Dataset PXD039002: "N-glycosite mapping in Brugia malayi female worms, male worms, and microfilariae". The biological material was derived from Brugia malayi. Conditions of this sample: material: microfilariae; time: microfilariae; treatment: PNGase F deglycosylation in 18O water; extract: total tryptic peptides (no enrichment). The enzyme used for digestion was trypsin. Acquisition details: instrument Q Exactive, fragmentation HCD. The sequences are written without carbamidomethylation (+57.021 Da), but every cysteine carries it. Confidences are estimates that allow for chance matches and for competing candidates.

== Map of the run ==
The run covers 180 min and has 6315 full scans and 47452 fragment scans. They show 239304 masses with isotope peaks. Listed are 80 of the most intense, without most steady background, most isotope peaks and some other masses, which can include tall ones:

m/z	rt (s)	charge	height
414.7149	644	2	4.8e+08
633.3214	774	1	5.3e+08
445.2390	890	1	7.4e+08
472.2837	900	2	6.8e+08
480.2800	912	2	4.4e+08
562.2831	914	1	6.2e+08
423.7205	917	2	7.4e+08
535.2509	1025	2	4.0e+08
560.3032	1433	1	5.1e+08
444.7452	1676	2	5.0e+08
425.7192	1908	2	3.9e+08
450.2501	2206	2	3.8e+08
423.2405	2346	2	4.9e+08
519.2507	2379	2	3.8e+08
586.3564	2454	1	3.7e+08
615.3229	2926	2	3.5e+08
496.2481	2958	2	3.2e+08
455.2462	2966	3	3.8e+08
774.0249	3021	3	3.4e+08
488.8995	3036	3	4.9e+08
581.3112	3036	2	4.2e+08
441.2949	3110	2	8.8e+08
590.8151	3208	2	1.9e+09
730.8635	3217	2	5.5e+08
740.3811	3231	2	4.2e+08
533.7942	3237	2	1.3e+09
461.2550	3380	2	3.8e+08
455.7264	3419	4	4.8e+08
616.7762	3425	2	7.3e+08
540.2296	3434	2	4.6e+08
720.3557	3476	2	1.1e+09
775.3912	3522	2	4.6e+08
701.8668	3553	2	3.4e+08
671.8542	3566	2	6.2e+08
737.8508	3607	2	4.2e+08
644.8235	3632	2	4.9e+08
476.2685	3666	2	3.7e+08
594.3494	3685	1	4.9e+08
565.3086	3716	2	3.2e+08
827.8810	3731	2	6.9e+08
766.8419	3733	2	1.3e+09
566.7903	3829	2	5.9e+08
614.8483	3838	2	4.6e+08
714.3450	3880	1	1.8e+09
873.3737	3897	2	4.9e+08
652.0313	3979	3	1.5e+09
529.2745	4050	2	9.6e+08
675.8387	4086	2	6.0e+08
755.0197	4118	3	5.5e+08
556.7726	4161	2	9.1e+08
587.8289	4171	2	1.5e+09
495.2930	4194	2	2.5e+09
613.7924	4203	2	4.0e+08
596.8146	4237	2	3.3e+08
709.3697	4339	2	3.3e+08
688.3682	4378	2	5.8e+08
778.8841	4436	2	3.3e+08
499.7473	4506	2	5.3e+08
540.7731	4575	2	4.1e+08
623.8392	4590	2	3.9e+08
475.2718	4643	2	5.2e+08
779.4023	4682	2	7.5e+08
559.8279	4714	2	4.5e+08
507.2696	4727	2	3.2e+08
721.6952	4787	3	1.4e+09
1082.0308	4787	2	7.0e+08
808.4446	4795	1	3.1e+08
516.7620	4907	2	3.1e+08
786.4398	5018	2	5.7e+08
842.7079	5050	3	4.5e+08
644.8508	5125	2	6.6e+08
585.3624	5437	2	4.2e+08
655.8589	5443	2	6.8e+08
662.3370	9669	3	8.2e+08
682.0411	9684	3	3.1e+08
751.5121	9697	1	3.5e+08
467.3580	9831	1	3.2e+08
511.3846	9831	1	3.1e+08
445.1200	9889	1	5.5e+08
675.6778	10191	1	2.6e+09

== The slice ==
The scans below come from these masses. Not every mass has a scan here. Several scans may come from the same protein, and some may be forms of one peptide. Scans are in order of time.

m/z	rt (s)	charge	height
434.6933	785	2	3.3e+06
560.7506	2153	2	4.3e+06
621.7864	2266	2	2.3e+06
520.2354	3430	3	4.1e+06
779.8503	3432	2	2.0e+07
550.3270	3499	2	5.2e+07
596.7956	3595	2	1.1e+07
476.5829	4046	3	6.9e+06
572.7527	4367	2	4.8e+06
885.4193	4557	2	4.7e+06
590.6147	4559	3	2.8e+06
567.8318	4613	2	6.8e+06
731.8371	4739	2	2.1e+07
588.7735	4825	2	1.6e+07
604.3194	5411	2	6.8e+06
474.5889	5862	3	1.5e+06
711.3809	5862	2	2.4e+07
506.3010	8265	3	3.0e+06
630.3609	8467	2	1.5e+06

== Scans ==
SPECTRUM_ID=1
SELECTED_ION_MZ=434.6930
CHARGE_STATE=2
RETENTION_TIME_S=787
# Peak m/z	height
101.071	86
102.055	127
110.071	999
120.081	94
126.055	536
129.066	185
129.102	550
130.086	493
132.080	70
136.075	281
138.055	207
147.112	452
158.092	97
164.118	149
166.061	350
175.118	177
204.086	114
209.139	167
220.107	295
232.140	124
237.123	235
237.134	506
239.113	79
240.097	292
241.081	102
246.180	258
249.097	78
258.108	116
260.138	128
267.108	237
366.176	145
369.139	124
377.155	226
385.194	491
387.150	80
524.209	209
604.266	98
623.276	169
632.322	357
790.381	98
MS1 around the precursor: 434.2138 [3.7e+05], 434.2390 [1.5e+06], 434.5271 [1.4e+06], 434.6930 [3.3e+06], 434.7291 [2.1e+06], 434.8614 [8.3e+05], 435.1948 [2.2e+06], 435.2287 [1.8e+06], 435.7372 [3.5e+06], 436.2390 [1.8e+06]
Annotated peaks: y(1) +R at 175.12; y(2) +G at 232.14; y(5) +QED at 604.27; y(1)-NH3 at 158.09; a(2) at 237.12; imm(Q) at 101.07; imm(E) at 102.06; imm(Y) at 136.08
Peptide call: TYQEDGR (prob. 90%)

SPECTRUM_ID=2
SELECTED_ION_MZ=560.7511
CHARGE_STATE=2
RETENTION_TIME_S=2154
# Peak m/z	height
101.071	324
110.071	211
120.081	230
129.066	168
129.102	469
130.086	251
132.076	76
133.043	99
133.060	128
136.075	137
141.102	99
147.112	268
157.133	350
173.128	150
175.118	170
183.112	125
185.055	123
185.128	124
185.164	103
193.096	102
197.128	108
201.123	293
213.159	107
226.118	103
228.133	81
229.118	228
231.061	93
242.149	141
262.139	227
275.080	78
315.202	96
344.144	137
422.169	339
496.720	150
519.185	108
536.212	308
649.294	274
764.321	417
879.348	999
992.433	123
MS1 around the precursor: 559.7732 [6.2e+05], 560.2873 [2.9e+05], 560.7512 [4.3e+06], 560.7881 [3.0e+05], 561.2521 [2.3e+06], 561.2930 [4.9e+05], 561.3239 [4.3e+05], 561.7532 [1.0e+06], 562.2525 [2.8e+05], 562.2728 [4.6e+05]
Annotated peaks: y(1) +K at 147.11; y(2) +D at 262.14; y(3) +C at 422.17; y(4) +N at 536.21; y(5) +L at 649.29; y(6) +D at 764.32; y(7) +D at 879.35; y(8) +I at 992.43; y(8)++ at 496.72; b(2) +GA at 129.07; b(3) +I at 242.15; y(1)-H2O at 129.10; y(1)-NH3 at 130.09; y(4)-NH3 at 519.19; a(2) at 101.07; internal AI-CO at 157.13; internal AI at 185.13; internal ID-CO at 201.12; internal LN at 228.13; internal ID at 229.12; internal DD at 231.06; internal NC at 275.08; internal IDD at 344.14; imm(C(cam)) at 133.04
Peptide call: GAIDDLNCDK (prob. 99%)

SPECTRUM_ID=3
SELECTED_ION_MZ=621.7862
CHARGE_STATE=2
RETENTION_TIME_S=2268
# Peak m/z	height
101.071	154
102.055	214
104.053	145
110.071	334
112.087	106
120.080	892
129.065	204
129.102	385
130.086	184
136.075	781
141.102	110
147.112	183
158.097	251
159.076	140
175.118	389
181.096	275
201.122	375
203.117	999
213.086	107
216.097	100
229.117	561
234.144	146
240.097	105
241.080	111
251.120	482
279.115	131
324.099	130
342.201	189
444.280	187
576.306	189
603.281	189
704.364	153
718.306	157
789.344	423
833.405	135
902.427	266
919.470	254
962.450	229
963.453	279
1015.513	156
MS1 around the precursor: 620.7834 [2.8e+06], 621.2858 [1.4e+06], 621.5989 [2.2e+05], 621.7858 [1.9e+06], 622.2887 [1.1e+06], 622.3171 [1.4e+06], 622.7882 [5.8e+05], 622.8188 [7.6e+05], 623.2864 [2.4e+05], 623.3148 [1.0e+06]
Annotated peaks: y(1) +K at 147.11; y(2) +S at 234.14; y(4) +PL at 444.28; y(9) at 919.47; b(2) +YC at 324.10; y(1)-H2O at 129.10; y(1)-NH3 at 130.09; imm(Y) at 136.08
Peptide call: YCSVDSSPLSK (prob. 80%)

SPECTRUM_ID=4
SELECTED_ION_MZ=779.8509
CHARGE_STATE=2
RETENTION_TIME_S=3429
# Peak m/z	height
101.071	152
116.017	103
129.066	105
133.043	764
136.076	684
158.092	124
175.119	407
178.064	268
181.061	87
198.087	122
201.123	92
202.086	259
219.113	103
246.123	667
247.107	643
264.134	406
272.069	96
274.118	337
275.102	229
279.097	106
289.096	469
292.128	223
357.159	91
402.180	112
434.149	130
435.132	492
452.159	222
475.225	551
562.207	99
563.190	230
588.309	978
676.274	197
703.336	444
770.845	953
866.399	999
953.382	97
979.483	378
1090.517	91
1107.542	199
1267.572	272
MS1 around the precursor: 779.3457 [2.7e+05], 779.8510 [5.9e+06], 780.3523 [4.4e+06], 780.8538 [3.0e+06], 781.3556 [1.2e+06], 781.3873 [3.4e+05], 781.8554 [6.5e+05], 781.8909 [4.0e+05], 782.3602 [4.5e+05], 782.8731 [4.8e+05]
Annotated peaks: y(1) +R at 175.12; y(4) +GNE at 475.23; y(5) +I at 588.31; y(6) +D at 703.34; y(7) +Y at 866.40; y(8) +I at 979.48; y(9) +Q at 1107.54; y(10) +C at 1267.57; b(2) +QY at 292.13; b(3) +C at 452.16; y(1)-NH3 at 158.09; y(9)-NH3 at 1090.52; b(2)-H2O at 274.12; b(2)-NH3 at 275.10; b(3)-H2O at 434.15; b(3)-NH3 at 435.13; b(4)-H2O at 562.21; b(4)-NH3 at 563.19; b(5)-NH3 at 676.27; b(7)-H2O at 953.38; a(1) at 101.07; a(2) at 264.13; precursor-H2O++ at 770.85; internal YD at 279.10; internal CQ at 289.10; internal CQI at 402.18; imm(C(cam)) at 133.04; imm(Y) at 136.08
Peptide call: QYCQIYDIGNER (prob. 99%)

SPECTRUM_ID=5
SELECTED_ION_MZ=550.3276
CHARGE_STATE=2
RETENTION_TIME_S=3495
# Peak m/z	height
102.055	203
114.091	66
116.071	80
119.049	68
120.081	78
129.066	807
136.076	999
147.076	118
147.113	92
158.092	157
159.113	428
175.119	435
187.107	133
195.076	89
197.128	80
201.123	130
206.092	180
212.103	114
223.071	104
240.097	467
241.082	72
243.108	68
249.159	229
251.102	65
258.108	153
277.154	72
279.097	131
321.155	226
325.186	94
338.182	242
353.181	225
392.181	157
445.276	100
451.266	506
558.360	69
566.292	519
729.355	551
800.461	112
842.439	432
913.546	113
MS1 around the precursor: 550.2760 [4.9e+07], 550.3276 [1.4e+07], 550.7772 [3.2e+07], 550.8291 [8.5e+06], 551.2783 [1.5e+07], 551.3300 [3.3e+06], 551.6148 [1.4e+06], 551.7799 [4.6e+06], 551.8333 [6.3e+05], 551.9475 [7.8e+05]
Annotated peaks: y(1) +K at 147.11; y(5) at 445.28; y(6) +L at 558.36; y(8) +NQ at 800.46; y(9) +I at 913.55; b(2) +SV at 187.11; a(2) at 159.11
Peptide call: SVINQLGAAVK (prob. 90%)

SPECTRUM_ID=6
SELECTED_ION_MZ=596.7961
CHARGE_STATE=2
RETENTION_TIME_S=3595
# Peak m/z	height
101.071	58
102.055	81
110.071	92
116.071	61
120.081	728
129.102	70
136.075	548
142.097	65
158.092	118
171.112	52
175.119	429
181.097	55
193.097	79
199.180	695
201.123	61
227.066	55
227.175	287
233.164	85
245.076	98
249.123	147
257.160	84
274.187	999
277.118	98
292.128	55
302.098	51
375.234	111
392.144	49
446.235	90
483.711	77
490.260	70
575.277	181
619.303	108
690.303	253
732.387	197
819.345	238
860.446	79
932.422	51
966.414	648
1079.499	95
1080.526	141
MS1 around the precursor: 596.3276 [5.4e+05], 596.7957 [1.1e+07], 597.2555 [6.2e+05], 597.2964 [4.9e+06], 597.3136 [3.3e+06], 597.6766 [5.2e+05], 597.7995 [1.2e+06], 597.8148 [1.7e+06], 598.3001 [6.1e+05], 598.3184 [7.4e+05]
Annotated peaks: y(1) +R at 175.12; y(2) +V at 274.19; y(4) +GD at 446.24; y(5) +E at 575.28; y(6) +D at 690.30; y(7) +E at 819.35; y(8) +F at 966.41; y(8)++ at 483.71; y(9) +L at 1079.50; b(2) +IL at 227.18; y(1)-NH3 at 158.09; y(2)-NH3 at 257.16; a(2) at 199.18; internal ED-H2O at 227.07; internal ED at 245.08; internal FE-CO at 249.12; internal FE at 277.12; internal DEG at 302.10; internal FED at 392.14; imm(E) at 102.06; imm(F) at 120.08
Peptide call: ILFEDEGDVR (prob. 99%)

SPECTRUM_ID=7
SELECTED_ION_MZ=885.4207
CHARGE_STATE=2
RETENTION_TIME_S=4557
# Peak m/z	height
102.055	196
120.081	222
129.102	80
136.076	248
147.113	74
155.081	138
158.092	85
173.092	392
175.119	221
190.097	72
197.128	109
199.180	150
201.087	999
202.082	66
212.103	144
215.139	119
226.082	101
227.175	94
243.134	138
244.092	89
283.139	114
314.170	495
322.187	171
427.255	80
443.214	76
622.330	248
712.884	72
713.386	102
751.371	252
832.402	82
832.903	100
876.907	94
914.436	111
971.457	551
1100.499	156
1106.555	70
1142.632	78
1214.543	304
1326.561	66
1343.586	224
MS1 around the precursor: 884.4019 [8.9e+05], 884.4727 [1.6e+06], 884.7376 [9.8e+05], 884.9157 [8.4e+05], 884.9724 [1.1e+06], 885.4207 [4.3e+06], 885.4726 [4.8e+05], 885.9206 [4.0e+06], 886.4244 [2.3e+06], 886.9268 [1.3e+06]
Annotated peaks: y(1) +R at 175.12; y(2) +F at 322.19; y(5) +SNV at 622.33; y(6) +E at 751.37; y(7) +Y at 914.44; y(8) +G at 971.46; y(9) +E at 1100.50; y(10) +N at 1214.54; y(11) +E at 1343.59; b(2) +AE at 201.09; b(3) +L at 314.17; b(4) +L at 427.26; y(1)-NH3 at 158.09; y(11)-NH3 at 1326.56; a(2) at 173.09; precursor-NH3++ at 876.91; internal LL-CO at 199.18; internal SN at 202.08; internal EL-CO at 215.14; internal EN-H2O at 226.08; internal LL at 227.18; internal EL at 243.13; internal EN at 244.09; imm(E) at 102.06; imm(F) at 120.08; imm(Y) at 136.08
Peptide call: AELLENEGYESNVFR (prob. 99%)

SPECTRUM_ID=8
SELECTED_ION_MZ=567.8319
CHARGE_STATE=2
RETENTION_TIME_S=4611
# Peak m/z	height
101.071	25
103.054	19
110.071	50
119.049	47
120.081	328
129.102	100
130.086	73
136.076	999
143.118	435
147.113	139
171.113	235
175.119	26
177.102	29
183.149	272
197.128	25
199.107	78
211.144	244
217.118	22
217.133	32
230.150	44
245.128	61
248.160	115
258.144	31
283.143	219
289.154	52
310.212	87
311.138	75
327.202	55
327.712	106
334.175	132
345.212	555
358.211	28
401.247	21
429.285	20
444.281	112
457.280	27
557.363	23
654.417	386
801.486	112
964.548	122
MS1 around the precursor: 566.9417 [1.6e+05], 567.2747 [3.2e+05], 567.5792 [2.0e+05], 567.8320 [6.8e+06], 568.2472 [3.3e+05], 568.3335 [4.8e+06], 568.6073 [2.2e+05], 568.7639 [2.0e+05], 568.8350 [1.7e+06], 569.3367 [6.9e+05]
Annotated peaks: y(1) +K at 147.11; y(2) +T at 248.16; y(3) +P at 345.21; y(4) +V at 444.28; y(5) +I at 557.36; y(6) +P at 654.42; y(6)++ at 327.71; y(7) +F at 801.49; y(7)++ at 401.25; y(8) +Y at 964.55; b(2) +AV at 171.11; b(3) +Y at 334.18; y(1)-H2O at 129.10; y(1)-NH3 at 130.09; y(2)-H2O at 230.15; y(3)-H2O at 327.20; a(2) at 143.12; internal PI-CO at 183.15; internal VP at 197.13; internal PT at 199.11; internal PI at 211.14; internal FP-CO at 217.13; internal FP at 245.13; internal YF-CO at 283.14; internal PIV at 310.21; internal YF at 311.14; internal FPI at 358.21; internal FPIV at 457.28; imm(F) at 120.08; imm(Y) at 136.08
Peptide call: AVYFPIVPTK (prob. 99%)

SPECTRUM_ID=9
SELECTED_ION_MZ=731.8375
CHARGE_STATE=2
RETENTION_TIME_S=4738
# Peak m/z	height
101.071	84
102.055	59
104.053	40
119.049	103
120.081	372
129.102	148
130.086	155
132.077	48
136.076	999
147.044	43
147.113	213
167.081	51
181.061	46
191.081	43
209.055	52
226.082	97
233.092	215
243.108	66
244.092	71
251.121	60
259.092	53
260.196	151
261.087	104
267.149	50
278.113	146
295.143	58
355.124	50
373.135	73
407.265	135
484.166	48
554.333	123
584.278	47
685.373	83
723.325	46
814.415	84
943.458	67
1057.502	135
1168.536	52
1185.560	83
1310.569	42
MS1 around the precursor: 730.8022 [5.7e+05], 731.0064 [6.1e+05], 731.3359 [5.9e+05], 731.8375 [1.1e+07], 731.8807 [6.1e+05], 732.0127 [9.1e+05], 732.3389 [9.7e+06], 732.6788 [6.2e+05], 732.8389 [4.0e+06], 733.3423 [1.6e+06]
Annotated peaks: y(1) +K at 147.11; y(2) +L at 260.20; y(3) +F at 407.27; y(4) +F at 554.33; y(5) +M at 685.37; y(6) +E at 814.42; y(7) +E at 943.46; y(8) +N at 1057.50; y(9) +Q at 1185.56; b(2) +YN at 278.11; y(1)-H2O at 129.10; y(1)-NH3 at 130.09; y(9)-NH3 at 1168.54; y(9)-H2O++ at 584.28; b(2)-NH3 at 261.09; precursor-NH3++ at 723.33; internal NE-H2O at 226.08; internal NQ at 243.11; internal NE at 244.09; internal EE at 259.09; internal FF-CO at 267.15; internal FF at 295.14; internal NEE-H2O at 355.12; internal NEE at 373.14; imm(Q) at 101.07; imm(E) at 102.06; imm(M) at 104.05; imm(F) at 120.08; imm(Y) at 136.08
Peptide call: YNQNEEMFFLK (prob. 99%)

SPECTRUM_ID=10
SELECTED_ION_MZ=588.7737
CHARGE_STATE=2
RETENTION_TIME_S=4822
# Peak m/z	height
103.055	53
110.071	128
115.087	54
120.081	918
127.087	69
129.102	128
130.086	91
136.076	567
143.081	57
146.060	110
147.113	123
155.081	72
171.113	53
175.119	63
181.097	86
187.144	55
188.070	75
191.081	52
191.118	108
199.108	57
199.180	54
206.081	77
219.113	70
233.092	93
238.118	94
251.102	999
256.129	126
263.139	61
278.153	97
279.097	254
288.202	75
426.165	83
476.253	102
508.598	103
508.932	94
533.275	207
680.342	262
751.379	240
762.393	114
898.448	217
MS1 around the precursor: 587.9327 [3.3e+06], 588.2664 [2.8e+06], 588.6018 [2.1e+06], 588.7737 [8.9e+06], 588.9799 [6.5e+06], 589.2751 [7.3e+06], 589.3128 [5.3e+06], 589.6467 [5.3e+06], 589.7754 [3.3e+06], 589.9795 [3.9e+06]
Annotated peaks: y(1) +K at 147.11; y(2) +M at 278.15; y(4) +PT at 476.25; y(5) +G at 533.28; y(6) +F at 680.34; y(7) +A at 751.38; y(8) +F at 898.45; b(2) +DY at 279.10; b(3) +F at 426.17; y(1)-H2O at 129.10; y(1)-NH3 at 130.09; a(2) at 251.10; internal GP-CO at 127.09; internal GP at 155.08; internal PT-CO at 171.11; internal PT-H2O at 181.10; internal FA-CO at 191.12; internal PT at 199.11; internal FA at 219.11; internal GPT-H2O at 238.12; internal GPT at 256.13; imm(F) at 120.08; imm(Y) at 136.08
Peptide call: DYFAFGPTMK (prob. 99%)

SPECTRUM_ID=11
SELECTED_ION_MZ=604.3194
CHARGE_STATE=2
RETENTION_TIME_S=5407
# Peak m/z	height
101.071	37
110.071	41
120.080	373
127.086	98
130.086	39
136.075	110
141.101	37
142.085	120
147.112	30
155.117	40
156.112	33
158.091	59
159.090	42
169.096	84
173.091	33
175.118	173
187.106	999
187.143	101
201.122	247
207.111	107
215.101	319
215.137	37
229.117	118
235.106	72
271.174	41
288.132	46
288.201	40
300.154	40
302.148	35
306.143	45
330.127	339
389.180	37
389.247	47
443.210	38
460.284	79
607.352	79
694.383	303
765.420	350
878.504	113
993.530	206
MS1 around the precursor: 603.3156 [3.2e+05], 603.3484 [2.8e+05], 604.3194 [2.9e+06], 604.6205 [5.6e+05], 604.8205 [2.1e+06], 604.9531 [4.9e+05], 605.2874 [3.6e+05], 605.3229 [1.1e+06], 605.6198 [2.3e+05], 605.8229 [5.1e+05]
Annotated peaks: y(1) +R at 175.12; y(2) +I at 288.20; y(3) +T at 389.25; y(4) +A at 460.28; y(5) +F at 607.35; y(6) +S at 694.38; y(7) +A at 765.42; y(8) +L at 878.50; y(9) +D at 993.53; b(2) +DV at 215.10; b(3) +D at 330.13; b(4) +L at 443.21; y(1)-NH3 at 158.09; y(2)-NH3 at 271.17; a(2) at 187.11; internal AT at 173.09; internal TI-CO at 187.14; internal DL-CO at 201.12; internal SF-CO at 207.11; internal TI at 215.14; internal DL at 229.12; internal SF at 235.11; internal ASF-H2O at 288.13; internal DLA at 300.15; internal ASF at 306.14; imm(F) at 120.08
Peptide call: DVDLASFATIR (prob. 99%)

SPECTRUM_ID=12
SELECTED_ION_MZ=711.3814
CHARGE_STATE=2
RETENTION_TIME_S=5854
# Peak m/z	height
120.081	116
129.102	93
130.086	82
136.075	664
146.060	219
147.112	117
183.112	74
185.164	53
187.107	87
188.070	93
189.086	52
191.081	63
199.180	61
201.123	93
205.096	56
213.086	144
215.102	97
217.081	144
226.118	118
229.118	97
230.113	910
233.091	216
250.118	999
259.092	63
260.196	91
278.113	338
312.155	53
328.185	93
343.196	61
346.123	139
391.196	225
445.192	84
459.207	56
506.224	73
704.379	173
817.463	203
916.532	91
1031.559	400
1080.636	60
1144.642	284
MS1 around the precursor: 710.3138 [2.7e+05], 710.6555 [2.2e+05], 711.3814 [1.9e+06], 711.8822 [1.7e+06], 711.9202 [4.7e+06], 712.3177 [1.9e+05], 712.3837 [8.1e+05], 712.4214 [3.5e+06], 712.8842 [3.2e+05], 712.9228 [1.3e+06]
Annotated peaks: y(1) +K at 147.11; y(2) +I at 260.20; y(6) at 704.38; y(7) +L at 817.46; y(8) +V at 916.53; y(9) +D at 1031.56; y(10) +I at 1144.64; b(2) +NY at 278.11; b(3) +I at 391.20; b(4) +D at 506.22; y(1)-H2O at 129.10; y(1)-NH3 at 130.09; a(2) at 250.12; internal LS-H2O at 183.11; internal DV-CO at 187.11; internal SE-CO at 189.09; internal LS at 201.12; internal DV at 215.10; internal SE at 217.08; internal ID at 229.12; internal EE at 259.09; internal IDV at 328.19; internal SEE at 346.12; internal SEEV at 445.19; internal LSEE at 459.21; imm(Y) at 136.08
Peptide call: NYIDVLSEEVIK (prob. 99%)

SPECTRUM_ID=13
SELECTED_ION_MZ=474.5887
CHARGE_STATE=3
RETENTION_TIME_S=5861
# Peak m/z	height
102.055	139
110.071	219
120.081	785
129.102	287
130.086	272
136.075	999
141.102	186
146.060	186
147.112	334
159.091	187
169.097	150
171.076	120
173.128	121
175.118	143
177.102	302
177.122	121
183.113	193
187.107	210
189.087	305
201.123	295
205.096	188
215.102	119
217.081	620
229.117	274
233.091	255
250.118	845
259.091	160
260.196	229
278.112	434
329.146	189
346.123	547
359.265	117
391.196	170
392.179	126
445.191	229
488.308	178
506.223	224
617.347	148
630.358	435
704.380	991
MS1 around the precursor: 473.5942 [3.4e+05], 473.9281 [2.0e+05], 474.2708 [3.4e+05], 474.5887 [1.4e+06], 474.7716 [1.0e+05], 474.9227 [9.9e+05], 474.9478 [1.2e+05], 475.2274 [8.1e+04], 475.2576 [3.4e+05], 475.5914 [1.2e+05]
The same neutral mass as scan 12, in a different charge state and at about the same time. Shared peaks include that scan's b(2), b(3), b(4), y(1), y(2) and y(6).
Annotated peaks: y(1) +K at 147.11; y(2) +I at 260.20; y(3) +V at 359.27; y(4) +E at 488.31; y(5) +E at 617.35; y(6) +S at 704.38; b(2) +NY at 278.11; b(3) +I at 391.20; b(4) +D at 506.22; y(1)-H2O at 129.10; y(1)-NH3 at 130.09; a(2) at 250.12; internal LS-CO at 173.13; internal LS-H2O at 183.11; internal DV-CO at 187.11; internal SE-CO at 189.09; internal LS at 201.12; internal DV at 215.10; internal SE at 217.08; internal ID at 229.12; internal EE at 259.09; internal SEE at 346.12; internal YID at 392.18; internal SEEV at 445.19; imm(E) at 102.06; imm(Y) at 136.08
Peptide call: NYIDVLSEEVIK (prob. 99%)

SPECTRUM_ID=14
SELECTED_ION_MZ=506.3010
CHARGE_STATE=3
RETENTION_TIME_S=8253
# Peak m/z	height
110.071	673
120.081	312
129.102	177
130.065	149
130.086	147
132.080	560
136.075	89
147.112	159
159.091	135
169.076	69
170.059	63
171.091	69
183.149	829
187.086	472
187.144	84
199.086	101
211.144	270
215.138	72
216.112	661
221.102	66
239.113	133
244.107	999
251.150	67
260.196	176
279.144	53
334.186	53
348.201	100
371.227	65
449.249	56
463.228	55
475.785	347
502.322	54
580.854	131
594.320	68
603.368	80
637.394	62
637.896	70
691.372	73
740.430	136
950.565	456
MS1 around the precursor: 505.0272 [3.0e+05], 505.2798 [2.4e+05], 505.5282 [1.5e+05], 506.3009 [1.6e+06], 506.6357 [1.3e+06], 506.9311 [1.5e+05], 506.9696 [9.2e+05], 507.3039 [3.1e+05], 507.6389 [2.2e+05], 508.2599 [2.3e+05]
Annotated peaks: y(1) +K at 147.11; y(2) +L at 260.20; y(4) +IE at 502.32; y(5) +T at 603.37; y(6) +H at 740.43; y(8) +PI at 950.57; y(8)++ at 475.79; y(10)++ +PI at 580.85; y(11)++ +I at 637.39; b(2) +GW at 244.11; y(1)-H2O at 129.10; y(1)-NH3 at 130.09; y(3)-H2O at 371.23; a(2) at 216.11; internal IP-CO at 183.15; internal TI-CO at 187.14; internal IP at 211.14; internal TI at 215.14; internal HT-H2O at 221.10; internal HT at 239.11; internal IH at 251.15; internal PIH at 348.20; internal PIHT at 449.25; internal PIHTIE at 691.37; imm(H) at 110.07; imm(W) at 159.09; y(11)++ isotope at 637.90
Peptide call: GWIPIPIHTIELK (prob. 99%)

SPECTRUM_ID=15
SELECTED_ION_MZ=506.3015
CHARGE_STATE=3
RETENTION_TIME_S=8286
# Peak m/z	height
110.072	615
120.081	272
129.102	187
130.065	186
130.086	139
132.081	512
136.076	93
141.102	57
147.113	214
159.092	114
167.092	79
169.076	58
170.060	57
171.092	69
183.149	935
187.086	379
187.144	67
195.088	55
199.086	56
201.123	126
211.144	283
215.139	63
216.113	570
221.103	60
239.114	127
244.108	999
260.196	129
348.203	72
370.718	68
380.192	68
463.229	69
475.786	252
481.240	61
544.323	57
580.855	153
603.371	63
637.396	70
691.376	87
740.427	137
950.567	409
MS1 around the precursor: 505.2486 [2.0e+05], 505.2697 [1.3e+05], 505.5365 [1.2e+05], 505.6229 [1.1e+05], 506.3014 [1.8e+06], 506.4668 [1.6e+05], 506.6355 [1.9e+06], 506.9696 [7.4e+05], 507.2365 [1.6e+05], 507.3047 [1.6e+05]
Same precursor as scan 14. Shared peaks include scan 14's y(1), y(2), y(5), y(6), y(8), y(8)++, y(10)++ and y(11)++.
Annotated peaks: y(1) +K at 147.11; y(2) +L at 260.20; y(5) +TIE at 603.37; y(6) +H at 740.43; y(6)++ at 370.72; y(8) +PI at 950.57; y(8)++ at 475.79; y(10)++ +PI at 580.86; y(11)++ +I at 637.40; b(2) +GW at 244.11; y(1)-H2O at 129.10; y(1)-NH3 at 130.09; a(2) at 216.11; internal IP-CO at 183.15; internal TI-CO at 187.14; internal IP at 211.14; internal TI at 215.14; internal HT-H2O at 221.10; internal HT at 239.11; internal PIH at 348.20; internal HTIE at 481.24; internal PIHTIE at 691.38; imm(H) at 110.07; imm(W) at 159.09
Peptide call: GWIPIPIHTIELK (prob. 99%)

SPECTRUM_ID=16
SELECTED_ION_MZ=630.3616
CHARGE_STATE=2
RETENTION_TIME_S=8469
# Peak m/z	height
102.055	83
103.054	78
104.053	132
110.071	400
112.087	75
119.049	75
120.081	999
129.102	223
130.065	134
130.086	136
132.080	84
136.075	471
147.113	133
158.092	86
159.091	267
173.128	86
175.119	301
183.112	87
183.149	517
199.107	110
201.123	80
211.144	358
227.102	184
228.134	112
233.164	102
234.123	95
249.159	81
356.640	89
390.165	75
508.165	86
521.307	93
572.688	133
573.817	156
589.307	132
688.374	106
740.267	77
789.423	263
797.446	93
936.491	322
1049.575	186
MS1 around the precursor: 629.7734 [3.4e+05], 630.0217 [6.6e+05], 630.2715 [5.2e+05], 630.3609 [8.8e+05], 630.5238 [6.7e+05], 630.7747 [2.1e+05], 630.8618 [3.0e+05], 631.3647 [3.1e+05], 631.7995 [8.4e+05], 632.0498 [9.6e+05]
Annotated peaks: y(1) +R at 175.12; y(4) +WLD at 589.31; y(5) +V at 688.37; y(6) +T at 789.42; y(7) +F at 936.49; y(8) +L at 1049.58; y(9)++ +P at 573.82; b(2) +LP at 211.14; y(1)-NH3 at 158.09; a(2) at 183.15; internal TV-CO at 173.13; internal TV-H2O at 183.11; internal TV at 201.12; imm(R-NH3) at 112.09; imm(F) at 120.08; imm(W) at 159.09
Peptide call: LPLFTVWLDR (prob. 99%)

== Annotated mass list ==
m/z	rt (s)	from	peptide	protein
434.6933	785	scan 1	TYQEDGR	Bm7467, isoform a (A0A0K0JSJ6)
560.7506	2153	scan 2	GAIDDLNCDK	Bm7467, isoform a (A0A0K0JSJ6)
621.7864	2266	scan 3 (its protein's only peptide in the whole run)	YCSVDSSPLSK (uncertain)	bma-ept-1, if the peptide is right (rests on one peptide)
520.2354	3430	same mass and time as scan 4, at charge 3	QYCQIYDIGNER	Bm7467, isoform a (A0A0K0JSJ6)
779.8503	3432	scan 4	QYCQIYDIGNER	Bm7467, isoform a (A0A0K0JSJ6)
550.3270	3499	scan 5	SVINQLGAAVK	Bm7467, isoform a (A0A0K0JSJ6)
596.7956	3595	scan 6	ILFEDEGDVR	Bma-tep-1
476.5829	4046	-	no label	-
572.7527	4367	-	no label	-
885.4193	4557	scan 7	AELLENEGYESNVFR	Histidine acid phosphatase family protein (A0A4E9FXX7)
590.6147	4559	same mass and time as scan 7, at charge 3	AELLENEGYESNVFR	Histidine acid phosphatase family protein (A0A4E9FXX7)
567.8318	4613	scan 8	AVYFPIVPTK	Bma-tep-1
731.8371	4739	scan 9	YNQNEEMFFLK	Bm7467, isoform a (A0A0K0JSJ6)
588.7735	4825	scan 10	DYFAFGPTMK	Bm7467, isoform a (A0A0K0JSJ6)
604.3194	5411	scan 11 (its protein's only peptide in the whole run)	DVDLASFATIR	bma-dhs-22 (rests on one peptide)
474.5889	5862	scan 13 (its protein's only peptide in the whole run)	NYIDVLSEEVIK	bma-sca-1 (rests on one peptide)
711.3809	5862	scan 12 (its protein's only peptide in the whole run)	NYIDVLSEEVIK	bma-sca-1 (rests on one peptide)
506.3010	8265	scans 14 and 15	GWIPIPIHTIELK	Histidine acid phosphatase family protein (A0A4E9FXX7)
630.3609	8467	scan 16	LPLFTVWLDR	Bm7467, isoform a (A0A0K0JSJ6)

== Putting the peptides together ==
- Scans 1, 2, 4, 5, 9, 10 and 16: 7 peptides of Bm7467, isoform a (Bm7467, A0A0K0JSJ6). These scans cover residues 120-126, 145-154, 209-218, 233-242, 289-299, 302-312 and 370-381 of its 388 residues.
- Scans 6 and 8: 2 peptides of TEP1-F (Bma-tep-1, A0A4E9FF11). These scans cover residues 131-140 and 928-937 of its 1530 residues.
- Scans 7, 14 and 15: 2 peptides of Histidine acid phosphatase family protein (Bm8502, A0A4E9FXX7). These scans cover residues 172-184 and 198-212 of its 434 residues.